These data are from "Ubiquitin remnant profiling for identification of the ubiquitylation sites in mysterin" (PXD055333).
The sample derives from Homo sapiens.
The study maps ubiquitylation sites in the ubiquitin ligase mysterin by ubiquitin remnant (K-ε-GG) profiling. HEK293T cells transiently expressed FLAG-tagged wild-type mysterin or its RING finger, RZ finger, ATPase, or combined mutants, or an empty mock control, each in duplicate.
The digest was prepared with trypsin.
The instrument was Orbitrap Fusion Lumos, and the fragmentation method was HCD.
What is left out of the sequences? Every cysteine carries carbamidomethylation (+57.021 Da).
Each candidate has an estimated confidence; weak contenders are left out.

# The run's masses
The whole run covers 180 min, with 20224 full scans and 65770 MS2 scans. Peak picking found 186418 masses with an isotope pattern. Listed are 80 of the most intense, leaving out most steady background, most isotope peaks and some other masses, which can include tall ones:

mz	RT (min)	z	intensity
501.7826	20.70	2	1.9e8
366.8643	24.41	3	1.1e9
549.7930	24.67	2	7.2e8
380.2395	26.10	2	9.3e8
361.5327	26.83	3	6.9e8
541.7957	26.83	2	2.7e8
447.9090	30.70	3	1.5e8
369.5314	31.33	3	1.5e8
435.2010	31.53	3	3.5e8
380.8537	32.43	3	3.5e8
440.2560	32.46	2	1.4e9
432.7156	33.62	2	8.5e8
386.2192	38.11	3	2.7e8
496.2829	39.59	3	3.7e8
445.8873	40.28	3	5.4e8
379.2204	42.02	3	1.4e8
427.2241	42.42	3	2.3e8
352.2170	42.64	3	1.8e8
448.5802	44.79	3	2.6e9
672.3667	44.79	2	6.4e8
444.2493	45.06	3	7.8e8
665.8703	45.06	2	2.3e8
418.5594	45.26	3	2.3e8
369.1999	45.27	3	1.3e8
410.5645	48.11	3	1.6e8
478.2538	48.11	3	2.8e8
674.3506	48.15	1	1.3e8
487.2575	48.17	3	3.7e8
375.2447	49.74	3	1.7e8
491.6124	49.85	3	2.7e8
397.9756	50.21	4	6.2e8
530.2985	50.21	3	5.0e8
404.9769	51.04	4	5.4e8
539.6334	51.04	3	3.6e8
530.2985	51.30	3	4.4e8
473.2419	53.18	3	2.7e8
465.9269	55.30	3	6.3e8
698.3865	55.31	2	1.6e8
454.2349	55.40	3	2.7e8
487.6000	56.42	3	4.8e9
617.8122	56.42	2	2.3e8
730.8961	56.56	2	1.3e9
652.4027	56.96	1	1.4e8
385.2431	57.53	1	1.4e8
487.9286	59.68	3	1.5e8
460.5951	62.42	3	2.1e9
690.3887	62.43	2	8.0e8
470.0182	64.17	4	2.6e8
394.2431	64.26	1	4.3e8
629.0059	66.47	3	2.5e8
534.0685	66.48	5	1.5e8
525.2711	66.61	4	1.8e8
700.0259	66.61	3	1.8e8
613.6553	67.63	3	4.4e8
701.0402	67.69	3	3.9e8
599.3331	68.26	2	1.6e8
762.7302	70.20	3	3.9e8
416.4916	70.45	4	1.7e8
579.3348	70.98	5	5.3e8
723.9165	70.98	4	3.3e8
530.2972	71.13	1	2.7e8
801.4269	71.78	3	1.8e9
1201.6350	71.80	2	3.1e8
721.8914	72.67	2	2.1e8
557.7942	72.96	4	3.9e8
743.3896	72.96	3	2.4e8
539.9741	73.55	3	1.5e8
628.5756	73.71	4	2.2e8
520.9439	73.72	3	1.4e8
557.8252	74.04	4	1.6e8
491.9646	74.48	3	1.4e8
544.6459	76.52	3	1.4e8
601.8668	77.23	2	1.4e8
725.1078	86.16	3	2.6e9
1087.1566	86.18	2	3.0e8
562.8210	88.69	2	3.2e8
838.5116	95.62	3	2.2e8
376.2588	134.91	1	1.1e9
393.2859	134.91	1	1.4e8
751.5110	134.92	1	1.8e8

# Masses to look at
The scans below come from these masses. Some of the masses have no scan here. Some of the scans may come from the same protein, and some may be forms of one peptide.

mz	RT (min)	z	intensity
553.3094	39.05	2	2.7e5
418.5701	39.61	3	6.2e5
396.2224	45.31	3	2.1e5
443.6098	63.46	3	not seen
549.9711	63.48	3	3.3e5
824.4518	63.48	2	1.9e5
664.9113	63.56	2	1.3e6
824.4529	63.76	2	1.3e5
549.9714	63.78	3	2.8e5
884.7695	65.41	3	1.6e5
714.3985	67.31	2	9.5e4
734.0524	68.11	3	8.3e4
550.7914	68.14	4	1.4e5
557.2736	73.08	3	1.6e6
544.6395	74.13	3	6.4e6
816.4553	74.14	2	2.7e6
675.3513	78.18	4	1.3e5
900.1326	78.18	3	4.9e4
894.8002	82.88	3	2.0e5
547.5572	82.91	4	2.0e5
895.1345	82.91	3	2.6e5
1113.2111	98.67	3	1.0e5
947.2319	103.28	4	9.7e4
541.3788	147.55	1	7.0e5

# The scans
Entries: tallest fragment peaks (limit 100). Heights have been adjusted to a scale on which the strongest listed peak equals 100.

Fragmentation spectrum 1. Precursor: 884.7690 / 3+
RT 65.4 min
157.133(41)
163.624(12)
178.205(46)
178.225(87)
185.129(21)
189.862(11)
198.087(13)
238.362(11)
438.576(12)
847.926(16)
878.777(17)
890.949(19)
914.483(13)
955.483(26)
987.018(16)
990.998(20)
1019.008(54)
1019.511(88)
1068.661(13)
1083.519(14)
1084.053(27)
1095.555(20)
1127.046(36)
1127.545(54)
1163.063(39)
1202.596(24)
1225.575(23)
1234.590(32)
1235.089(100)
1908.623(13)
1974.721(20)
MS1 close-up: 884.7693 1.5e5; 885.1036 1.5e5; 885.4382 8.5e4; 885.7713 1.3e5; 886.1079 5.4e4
Top candidate: AIGSASEGAQSSLQEVYHK[GG]SM[Oxidation]TLK (prob. 35%) or AIGSASEGAQSSLQEVYHKSM[Oxidation]TLK[GG] (prob. 25%)
The peaks do not settle the modification site.
Marked peaks (best match):
890.949,y14^2
1019.008,y17^2 +GAQ
1083.519,y18^2 +E
1127.046,y19^2 +S
1234.590,y22^2 +GSA
185.129,b2 +AI
1202.596,y22-CH4SO^2
1225.575,y22-H2O^2
157.133,a2
1019.511,y17^2 13C
1127.545,y19^2 13C

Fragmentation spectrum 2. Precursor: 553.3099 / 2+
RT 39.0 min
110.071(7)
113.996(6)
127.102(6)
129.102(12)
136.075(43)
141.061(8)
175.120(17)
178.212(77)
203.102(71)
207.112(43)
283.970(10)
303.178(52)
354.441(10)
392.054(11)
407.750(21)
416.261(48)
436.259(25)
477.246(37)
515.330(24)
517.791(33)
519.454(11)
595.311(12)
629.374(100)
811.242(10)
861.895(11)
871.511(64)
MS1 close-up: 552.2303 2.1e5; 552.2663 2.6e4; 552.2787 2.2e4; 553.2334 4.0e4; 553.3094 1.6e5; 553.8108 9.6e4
Top candidate: none found

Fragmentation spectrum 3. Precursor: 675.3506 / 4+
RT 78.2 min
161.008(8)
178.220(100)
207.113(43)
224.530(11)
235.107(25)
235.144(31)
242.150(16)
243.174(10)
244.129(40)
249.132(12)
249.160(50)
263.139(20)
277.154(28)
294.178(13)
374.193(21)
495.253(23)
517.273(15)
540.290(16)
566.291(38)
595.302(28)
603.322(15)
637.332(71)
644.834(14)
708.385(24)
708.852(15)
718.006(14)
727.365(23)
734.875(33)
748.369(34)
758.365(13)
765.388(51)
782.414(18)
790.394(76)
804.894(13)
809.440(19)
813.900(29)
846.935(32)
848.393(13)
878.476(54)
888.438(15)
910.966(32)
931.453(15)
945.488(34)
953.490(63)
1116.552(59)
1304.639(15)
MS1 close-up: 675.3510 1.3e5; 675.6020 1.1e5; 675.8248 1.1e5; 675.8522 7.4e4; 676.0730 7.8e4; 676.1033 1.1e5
Top candidate: LYGFK[GG]IHPM[Oxidation]AYQLQLQAASNFK (prob. 90%)
Marked peaks:
294.178,y2 +FK
495.253,y4 +SN
566.291,y5 +A
637.332,y6 +A
765.388,y7 +Q
878.476,y8 +L
277.154,b2 +LY
644.834,b10^2
790.394,b12^2 +YQ
846.935,b13^2 +L
910.966,b14^2 +Q
748.369,y7-NH3
374.193,y7-H2O^2
249.160,a2
207.113,internal AY-CO
235.107,internal AY
242.150,internal QL

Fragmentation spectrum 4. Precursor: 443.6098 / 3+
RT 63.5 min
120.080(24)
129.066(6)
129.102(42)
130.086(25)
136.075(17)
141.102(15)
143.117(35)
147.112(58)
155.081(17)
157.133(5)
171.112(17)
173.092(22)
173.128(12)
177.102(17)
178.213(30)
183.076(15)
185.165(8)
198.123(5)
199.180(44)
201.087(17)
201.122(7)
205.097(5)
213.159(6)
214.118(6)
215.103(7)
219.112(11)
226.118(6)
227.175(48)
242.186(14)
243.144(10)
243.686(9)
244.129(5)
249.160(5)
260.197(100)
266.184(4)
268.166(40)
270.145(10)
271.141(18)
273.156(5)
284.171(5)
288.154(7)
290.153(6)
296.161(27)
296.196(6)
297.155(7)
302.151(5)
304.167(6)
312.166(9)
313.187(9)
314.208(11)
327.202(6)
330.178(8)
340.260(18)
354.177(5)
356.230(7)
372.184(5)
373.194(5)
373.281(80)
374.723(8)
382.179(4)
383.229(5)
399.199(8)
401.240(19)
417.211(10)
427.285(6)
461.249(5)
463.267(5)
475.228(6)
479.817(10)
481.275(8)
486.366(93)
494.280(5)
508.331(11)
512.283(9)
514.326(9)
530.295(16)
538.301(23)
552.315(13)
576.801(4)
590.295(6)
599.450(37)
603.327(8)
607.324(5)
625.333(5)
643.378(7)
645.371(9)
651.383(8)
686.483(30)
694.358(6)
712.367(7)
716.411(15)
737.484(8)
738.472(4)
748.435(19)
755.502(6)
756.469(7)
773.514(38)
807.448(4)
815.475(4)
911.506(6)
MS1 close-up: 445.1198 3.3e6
Top candidate: EAIK[GG]SSLIILK (prob. 99%)
Marked peaks:
147.112,y1 +K
260.197,y2 +L
373.281,y3 +I
486.366,y4 +I
243.686,y4^2
599.450,y5 +L
686.483,y6 +S
773.514,y7 +S
508.331,y8^2 +K[GG]
201.087,b2 +EA
129.102,y1-H2O
130.086,y1-NH3
242.186,y2-H2O
755.502,y7-H2O
183.076,b2-H2O
296.161,b3-H2O
538.301,b4-H2O
270.145,b4-NH3^2
625.333,b5-H2O
712.367,b6-H2O
173.092,a2
173.128,internal SL-CO
199.180,internal LI-CO
201.122,internal SL
227.175,internal LI
288.154,internal SSL
296.196,internal SLI-H2O
312.166,internal K[GG]S-H2O
314.208,internal SLI
330.178,internal K[GG]S
340.260,internal LII
356.230,internal IK[GG]
399.199,internal K[GG]SS-H2O
401.240,internal SSLI
417.211,internal K[GG]SS
530.295,internal IK[GG]SS

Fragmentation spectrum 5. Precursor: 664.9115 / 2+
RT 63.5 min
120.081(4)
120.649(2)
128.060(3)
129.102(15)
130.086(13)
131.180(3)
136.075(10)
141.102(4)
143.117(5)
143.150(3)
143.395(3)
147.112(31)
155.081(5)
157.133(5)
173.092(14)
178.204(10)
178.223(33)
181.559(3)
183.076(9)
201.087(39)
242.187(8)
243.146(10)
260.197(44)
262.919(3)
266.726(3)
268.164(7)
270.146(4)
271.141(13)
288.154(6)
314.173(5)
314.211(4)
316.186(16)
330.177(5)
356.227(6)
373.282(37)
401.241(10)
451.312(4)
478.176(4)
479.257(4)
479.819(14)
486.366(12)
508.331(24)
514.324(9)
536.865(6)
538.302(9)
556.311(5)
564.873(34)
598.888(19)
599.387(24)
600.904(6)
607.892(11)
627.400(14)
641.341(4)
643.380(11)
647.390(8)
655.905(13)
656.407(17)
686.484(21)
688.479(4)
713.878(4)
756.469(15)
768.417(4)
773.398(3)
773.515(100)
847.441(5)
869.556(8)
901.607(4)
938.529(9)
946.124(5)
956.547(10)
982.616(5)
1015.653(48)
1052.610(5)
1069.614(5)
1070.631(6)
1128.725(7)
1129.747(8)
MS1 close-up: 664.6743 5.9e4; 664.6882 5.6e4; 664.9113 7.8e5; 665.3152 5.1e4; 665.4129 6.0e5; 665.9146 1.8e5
Same neutral mass as scan 4, in a different charge state and at about the same time. Shared peaks include that scan's b2, y1, y2, y3, y4, y6, y7 and y8^2.
Top candidate: EAIK[GG]SSLIILK (prob. 99%)
Marked peaks:
147.112,y1 +K
260.197,y2 +L
373.282,y3 +I
486.366,y4 +I
686.484,y6 +SL
773.515,y7 +S
1015.653,y8 +K[GG]
508.331,y8^2
564.873,y9^2 +I
201.087,b2 +EA
314.173,b3 +I
556.311,b4 +K[GG]
956.547,b8
129.102,y1-H2O
130.086,y1-NH3
242.187,y2-H2O
183.076,b2-H2O
538.302,b4-H2O
938.529,b8-H2O
1052.610,b9-NH3
173.092,a2
655.905,precursor-H2O^2
270.146,internal SSL-H2O
288.154,internal SSL
314.211,internal SLI
330.177,internal K[GG]S
356.227,internal IK[GG]
401.241,internal SSLI
656.407,precursor-H2O^2 13C

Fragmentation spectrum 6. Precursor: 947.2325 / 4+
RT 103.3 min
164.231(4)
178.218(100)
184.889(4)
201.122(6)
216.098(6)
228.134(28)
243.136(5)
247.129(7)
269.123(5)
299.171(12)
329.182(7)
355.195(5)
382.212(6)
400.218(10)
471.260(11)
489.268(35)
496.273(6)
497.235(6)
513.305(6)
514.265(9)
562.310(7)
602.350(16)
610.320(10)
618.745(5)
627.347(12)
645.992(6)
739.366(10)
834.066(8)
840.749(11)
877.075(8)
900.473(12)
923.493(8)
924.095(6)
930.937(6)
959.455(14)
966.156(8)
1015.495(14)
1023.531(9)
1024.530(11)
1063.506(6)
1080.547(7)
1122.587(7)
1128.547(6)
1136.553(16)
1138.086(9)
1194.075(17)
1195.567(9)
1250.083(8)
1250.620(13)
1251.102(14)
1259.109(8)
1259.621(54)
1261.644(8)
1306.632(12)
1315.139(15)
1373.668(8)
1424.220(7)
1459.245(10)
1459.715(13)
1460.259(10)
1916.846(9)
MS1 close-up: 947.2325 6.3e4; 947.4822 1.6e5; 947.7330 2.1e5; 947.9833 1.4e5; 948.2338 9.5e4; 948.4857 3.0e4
Top candidate: LNATNIELATVQPGQNFHMFTKEELEEVIK[GG]DI (prob. 90%)
Marked peaks:
247.129,y2 +DI
489.268,y3 +K[GG]
602.350,y4 +I
1259.621,y20^2
228.134,b2 +LN
299.171,b3 +A
400.218,b4 +T
514.265,b5 +N
627.347,b6 +I
471.260,y3-H2O
1250.620,y20-H2O^2
1251.102,y20-NH3^2
1315.139,y21-NH3^2
382.212,b4-H2O
497.235,b5-NH3
610.320,b6-NH3
739.366,b7-NH3
923.493,b9-NH3
1024.530,b10-NH3
201.122,internal TV
216.098,internal TN
243.136,internal IE
329.182,internal TNI

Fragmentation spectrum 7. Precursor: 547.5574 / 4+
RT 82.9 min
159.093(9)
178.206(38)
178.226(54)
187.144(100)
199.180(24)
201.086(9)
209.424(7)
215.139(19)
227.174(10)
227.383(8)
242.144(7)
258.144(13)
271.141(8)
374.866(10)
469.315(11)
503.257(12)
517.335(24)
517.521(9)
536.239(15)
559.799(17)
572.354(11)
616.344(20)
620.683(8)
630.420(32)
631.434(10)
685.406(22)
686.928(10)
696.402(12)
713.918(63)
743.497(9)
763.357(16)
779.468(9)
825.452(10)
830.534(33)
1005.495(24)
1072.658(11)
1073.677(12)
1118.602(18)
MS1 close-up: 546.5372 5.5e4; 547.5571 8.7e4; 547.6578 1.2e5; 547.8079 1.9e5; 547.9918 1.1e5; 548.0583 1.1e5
Top candidate: EAIK[GG]SSLIILK[GG]QVMEEK (prob. 40%)
Marked peaks:
536.239,y4
763.357,y6 +QV
1005.495,y7 +K[GG]
503.257,y7^2
1118.602,y8 +L
559.799,y8^2
616.344,y9^2 +I
201.086,b2 +EA
258.144,y2-H2O
825.452,b7-H2O
469.315,internal ILK[GG]

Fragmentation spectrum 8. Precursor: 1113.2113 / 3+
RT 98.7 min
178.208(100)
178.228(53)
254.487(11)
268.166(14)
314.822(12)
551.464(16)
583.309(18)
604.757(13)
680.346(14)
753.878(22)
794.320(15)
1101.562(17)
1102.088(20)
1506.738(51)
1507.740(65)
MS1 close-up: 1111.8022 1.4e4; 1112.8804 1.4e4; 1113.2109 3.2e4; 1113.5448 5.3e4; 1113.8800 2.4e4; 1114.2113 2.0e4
Top candidate: VYCENQPMLPIGLSDIPGEAMVK[GG]LYCPK isolated at M+1 (prob. 55%)
Marked peaks:
680.346,y5
1506.738,y12
753.878,y12^2
1101.562,y19^2
794.320,b6
268.166,internal PIG
583.309,internal PIGLSD
1507.740,y12 13C

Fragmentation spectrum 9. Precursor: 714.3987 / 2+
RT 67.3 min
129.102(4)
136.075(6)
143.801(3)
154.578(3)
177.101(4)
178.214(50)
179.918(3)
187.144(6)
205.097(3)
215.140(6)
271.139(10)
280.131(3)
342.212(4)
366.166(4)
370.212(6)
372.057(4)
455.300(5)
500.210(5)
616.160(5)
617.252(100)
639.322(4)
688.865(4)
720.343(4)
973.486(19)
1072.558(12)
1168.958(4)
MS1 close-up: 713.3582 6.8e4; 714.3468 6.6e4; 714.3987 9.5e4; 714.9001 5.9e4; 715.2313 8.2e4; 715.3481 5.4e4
Top candidate: LK[GG]VPEWVDTVK (prob. 60%)
Marked peaks:
973.486,y8
1072.558,y9 +V
455.300,b3 +LK[GG]V
129.102,y1-H2O

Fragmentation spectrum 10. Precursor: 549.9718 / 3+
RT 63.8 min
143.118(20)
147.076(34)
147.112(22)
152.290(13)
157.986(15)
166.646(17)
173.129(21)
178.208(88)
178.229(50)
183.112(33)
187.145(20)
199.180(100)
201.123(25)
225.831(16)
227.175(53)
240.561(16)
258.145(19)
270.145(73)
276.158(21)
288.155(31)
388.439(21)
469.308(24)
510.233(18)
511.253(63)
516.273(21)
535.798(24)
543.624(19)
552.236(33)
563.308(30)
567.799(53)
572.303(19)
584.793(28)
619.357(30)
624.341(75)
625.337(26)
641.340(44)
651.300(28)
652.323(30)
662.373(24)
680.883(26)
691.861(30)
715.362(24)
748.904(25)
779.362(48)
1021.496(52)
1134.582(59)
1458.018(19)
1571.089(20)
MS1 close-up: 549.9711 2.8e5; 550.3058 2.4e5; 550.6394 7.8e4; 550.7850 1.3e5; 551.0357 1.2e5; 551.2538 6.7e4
Top candidate: SSLIILK[GG]QVM[Oxidation]EEK (prob. 99%)
Marked peaks:
147.112,y1 +K
276.158,y2 +E
552.236,y4 +M[Oxidation]E
651.300,y5 +V
779.362,y6 +Q
1021.496,y7 +K[GG]
511.253,y7^2
1134.582,y8 +L
567.799,y8^2
624.341,y9^2 +I
680.883,y10^2 +I
288.155,b3 +SSL
258.145,y2-H2O
715.362,y6-CH4SO
535.798,y8-CH4SO^2
270.145,b3-H2O
147.076,a2

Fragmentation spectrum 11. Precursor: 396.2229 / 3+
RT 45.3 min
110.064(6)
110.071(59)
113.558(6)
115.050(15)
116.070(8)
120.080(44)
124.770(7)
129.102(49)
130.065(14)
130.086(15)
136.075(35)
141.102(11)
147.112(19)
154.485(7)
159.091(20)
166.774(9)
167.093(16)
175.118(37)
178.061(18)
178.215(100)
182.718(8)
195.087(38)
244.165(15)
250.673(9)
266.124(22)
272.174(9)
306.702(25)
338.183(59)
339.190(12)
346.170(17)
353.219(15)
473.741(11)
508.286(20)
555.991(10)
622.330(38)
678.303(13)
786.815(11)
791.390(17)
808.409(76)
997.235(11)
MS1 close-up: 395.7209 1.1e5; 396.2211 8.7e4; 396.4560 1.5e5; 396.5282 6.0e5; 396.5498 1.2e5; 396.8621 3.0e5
Top candidate: none found

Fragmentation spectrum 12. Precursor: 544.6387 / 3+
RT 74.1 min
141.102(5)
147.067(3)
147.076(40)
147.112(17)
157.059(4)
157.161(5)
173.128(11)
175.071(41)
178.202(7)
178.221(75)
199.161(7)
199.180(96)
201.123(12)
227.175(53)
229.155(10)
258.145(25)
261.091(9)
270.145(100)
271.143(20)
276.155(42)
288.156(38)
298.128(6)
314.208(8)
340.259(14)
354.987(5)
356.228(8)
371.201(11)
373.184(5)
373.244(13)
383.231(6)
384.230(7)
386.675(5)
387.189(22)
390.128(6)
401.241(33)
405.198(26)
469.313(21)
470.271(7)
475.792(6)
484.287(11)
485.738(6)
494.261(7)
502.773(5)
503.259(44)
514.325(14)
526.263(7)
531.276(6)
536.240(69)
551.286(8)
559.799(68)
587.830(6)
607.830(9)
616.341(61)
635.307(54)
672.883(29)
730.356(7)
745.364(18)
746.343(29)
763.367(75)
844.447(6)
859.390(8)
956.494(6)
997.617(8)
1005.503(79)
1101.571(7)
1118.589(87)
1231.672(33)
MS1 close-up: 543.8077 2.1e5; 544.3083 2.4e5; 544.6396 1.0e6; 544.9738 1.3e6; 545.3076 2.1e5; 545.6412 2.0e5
Relative to scan 10, the neutral mass is about 16.00 Da lighter. Recurring here: scan 10's b3, y1 and y2. Shifted by that mass, divided by the ion's charge: that scan's y4 to 536.240, y5 to 635.307, y6 to 763.367, y7 to 1005.503, y7^2 to 503.259.
Top candidate: SSLIILK[GG]QVMEEK (prob. 99%)
Marked peaks:
147.112,y1 +K
276.155,y2 +E
405.198,y3 +E
536.240,y4 +M
635.307,y5 +V
763.367,y6 +Q
1005.503,y7 +K[GG]
503.259,y7^2
1118.589,y8 +L
559.799,y8^2
1231.672,y9 +I
616.341,y9^2
672.883,y10^2 +I
175.071,b2 +SS
288.156,b3 +L
401.241,b4 +I
514.325,b5 +I
258.145,y2-H2O
387.189,y3-H2O
745.364,y6-H2O
746.343,y6-NH3
373.184,y6-H2O^2
1101.571,y8-NH3
551.286,y8-NH3^2
607.830,y9-NH3^2
157.059,b2-H2O
270.145,b3-H2O
383.231,b4-H2O
147.076,a2
373.244,a4
173.128,internal SL-CO
199.180,internal LI-CO
201.123,internal SL
227.175,internal LI
261.091,internal ME
314.208,internal SLI
340.259,internal LII
356.228,internal LK[GG]
371.201,internal K[GG]Q
469.313,internal ILK[GG]
470.271,internal K[GG]QV
484.287,internal LK[GG]Q

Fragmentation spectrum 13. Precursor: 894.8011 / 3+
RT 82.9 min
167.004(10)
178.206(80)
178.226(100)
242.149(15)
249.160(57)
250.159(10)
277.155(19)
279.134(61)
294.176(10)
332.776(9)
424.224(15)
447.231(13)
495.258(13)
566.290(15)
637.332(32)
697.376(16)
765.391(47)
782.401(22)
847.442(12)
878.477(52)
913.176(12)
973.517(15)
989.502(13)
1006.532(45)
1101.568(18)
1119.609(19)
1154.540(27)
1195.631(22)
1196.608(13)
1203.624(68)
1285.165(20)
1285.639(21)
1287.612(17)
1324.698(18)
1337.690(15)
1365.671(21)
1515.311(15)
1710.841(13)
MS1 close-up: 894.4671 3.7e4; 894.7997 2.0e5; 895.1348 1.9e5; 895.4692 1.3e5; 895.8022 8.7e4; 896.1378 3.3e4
Compared with scan 3, this peptide measures about 15.99 Da lighter. Recurring here: scan 3's b2, y2, y4, y5, y6, y7 and y8. Shifted by that mass, divided by the ion's charge: that scan's b12^2 to 782.401.
Top candidate: LYGFK[GG]IHPMAYQLQLQAASNFK (prob. 99%)
Marked peaks:
294.176,y2 +FK
495.258,y4 +SN
566.290,y5 +A
637.332,y6 +A
765.391,y7 +Q
878.477,y8 +L
1006.532,y9 +Q
1119.609,y10 +L
1101.568,y18^2
1203.624,y20^2 +GF
1285.165,y21^2 +Y
277.155,b2 +LY
973.517,b7
782.401,b12^2
989.502,y9-NH3
249.160,a2
242.149,internal QL

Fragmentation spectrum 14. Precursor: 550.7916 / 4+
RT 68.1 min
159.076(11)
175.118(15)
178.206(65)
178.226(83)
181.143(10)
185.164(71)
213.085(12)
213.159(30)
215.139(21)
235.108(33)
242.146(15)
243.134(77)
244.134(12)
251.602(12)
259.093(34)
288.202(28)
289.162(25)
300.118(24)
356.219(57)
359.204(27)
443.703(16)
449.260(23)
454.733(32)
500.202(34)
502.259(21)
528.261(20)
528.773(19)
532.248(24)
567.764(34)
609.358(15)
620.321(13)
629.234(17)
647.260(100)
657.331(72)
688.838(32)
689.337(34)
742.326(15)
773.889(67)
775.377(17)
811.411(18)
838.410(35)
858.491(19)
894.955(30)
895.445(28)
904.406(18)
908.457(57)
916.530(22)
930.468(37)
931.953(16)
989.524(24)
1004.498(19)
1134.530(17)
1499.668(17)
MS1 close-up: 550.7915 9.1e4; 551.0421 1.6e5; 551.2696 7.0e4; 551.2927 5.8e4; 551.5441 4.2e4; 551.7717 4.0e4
Top candidate: VLQALEGLK[GG]MVEKDQDGGR (prob. 99%)
Marked peaks:
175.118,y1 +R
289.162,y3 +GG
532.248,y5 +QD
775.377,y7 +KD
904.406,y8 +E
1134.530,y10 +MV
567.764,y10^2
688.838,y11^2 +K[GG]
773.889,y13^2 +GL
838.410,y14^2 +E
894.955,y15^2 +L
930.468,y16^2 +A
213.159,b2 +VL
443.703,y8-H2O^2
1004.498,b18-H2O^2
185.164,a2
689.337,y11^2 13C

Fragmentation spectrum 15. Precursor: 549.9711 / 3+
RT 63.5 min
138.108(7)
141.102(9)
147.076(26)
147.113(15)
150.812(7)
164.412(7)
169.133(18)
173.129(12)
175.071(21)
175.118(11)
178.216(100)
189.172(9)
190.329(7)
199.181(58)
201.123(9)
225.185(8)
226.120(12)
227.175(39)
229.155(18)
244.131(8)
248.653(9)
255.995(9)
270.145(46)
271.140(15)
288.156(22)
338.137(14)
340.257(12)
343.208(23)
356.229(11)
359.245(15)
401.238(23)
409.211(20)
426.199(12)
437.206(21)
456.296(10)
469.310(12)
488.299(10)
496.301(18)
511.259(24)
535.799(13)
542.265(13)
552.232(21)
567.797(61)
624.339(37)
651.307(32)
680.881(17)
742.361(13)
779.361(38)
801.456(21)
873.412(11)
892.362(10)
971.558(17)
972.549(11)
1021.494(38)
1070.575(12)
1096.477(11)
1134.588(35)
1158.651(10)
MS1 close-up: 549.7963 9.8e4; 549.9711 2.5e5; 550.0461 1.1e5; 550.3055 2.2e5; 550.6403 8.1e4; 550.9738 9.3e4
Same precursor as scan 10 and at about the same time. The peaks in common include scan 10's y5, y6, y7, y7^2, y8, y8^2, y9^2 and y10^2.
Top candidate: SSLIILK[GG]QVM[Oxidation]EEK (prob. 99%)
Marked peaks:
147.113,y1 +K
552.232,y4 +M[Oxidation]EE
651.307,y5 +V
779.361,y6 +Q
1021.494,y7 +K[GG]
511.259,y7^2
1134.588,y8 +L
567.797,y8^2
624.339,y9^2 +I
680.881,y10^2 +I
175.071,b2 +SS
288.156,b3 +L
401.238,b4 +I
535.799,y8-CH4SO^2
270.145,b3-H2O
147.076,a2

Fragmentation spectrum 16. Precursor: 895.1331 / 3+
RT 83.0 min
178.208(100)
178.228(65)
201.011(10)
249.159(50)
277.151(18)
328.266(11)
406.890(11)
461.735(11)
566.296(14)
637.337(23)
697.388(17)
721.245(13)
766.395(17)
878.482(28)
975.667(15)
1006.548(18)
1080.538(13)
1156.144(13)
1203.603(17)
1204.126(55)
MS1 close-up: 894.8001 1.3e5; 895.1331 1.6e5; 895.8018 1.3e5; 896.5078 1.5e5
Top candidate: LYGFK[GG]IHPMAYQLQLQAASNFK isolated at M+1 (prob. 55%) or LYGFK[GG]IHPMAYQ[Deamidated]LQLQAASNFK (prob. 5%)
Either deamidation, or the instrument picked a heavier isotope.
Marked peaks (best match):
566.296,y5
637.337,y6 +A
878.482,y8 +LQ
1006.548,y9 +Q
1203.603,y20^2
277.151,b2 +LY
249.159,a2

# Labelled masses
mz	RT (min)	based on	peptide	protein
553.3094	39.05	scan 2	unknown	-
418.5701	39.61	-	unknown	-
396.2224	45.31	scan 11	unknown	-
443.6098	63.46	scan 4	EAIK[GG]SSLIILK	PSMA5
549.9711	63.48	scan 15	SSLIILK[GG]QVM[Oxidation]EEK	PSMA5
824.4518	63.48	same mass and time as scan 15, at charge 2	SSLIILK[GG]QVM[Oxidation]EEK	PSMA5
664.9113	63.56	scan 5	EAIK[GG]SSLIILK	PSMA5
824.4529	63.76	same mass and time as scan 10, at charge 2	SSLIILK[GG]QVM[Oxidation]EEK	PSMA5
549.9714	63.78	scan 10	SSLIILK[GG]QVM[Oxidation]EEK	PSMA5
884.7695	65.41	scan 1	AIGSASEGAQSSLQEVYHK[GG]SM[Oxidation]TLK (only a guess)	PSMA5, if the peptide is right
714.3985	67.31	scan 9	LK[GG]VPEWVDTVK (uncertain)	RPS19, if the peptide is right
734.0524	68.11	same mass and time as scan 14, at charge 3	VLQALEGLK[GG]MVEKDQDGGR	RPS19
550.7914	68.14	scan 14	VLQALEGLK[GG]MVEKDQDGGR	RPS19
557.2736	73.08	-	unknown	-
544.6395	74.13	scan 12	SSLIILK[GG]QVMEEK	PSMA5
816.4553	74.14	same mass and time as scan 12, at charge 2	SSLIILK[GG]QVMEEK	PSMA5
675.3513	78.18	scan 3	LYGFK[GG]IHPM[Oxidation]AYQLQLQAASNFK	CSNK2B
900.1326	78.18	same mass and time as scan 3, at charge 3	LYGFK[GG]IHPM[Oxidation]AYQLQLQAASNFK	CSNK2B
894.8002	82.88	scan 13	LYGFK[GG]IHPMAYQLQLQAASNFK	CSNK2B
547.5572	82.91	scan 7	EAIK[GG]SSLIILK[GG]QVMEEK (only a guess)	PSMA5, if the peptide is right
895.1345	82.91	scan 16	LYGFK[GG]IHPMAYQLQLQAASNFK isolated at M+1 (uncertain)	CSNK2B, if the peptide is right
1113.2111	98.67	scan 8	VYCENQPMLPIGLSDIPGEAMVK[GG]LYCPK isolated at M+1 (uncertain)	CSNK2B, if the peptide is right
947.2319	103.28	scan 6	LNATNIELATVQPGQNFHMFTKEELEEVIK[GG]DI	PSMA5
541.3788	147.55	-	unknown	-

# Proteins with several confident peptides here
- Scans 4, 5, 6, 10, 12 and 15: 3 peptides of Proteasome subunit alpha type-5 (PSMA5, P28066). These scans cover residues 193-241 of its 241 residues. Scans 1 and 7 may belong here too.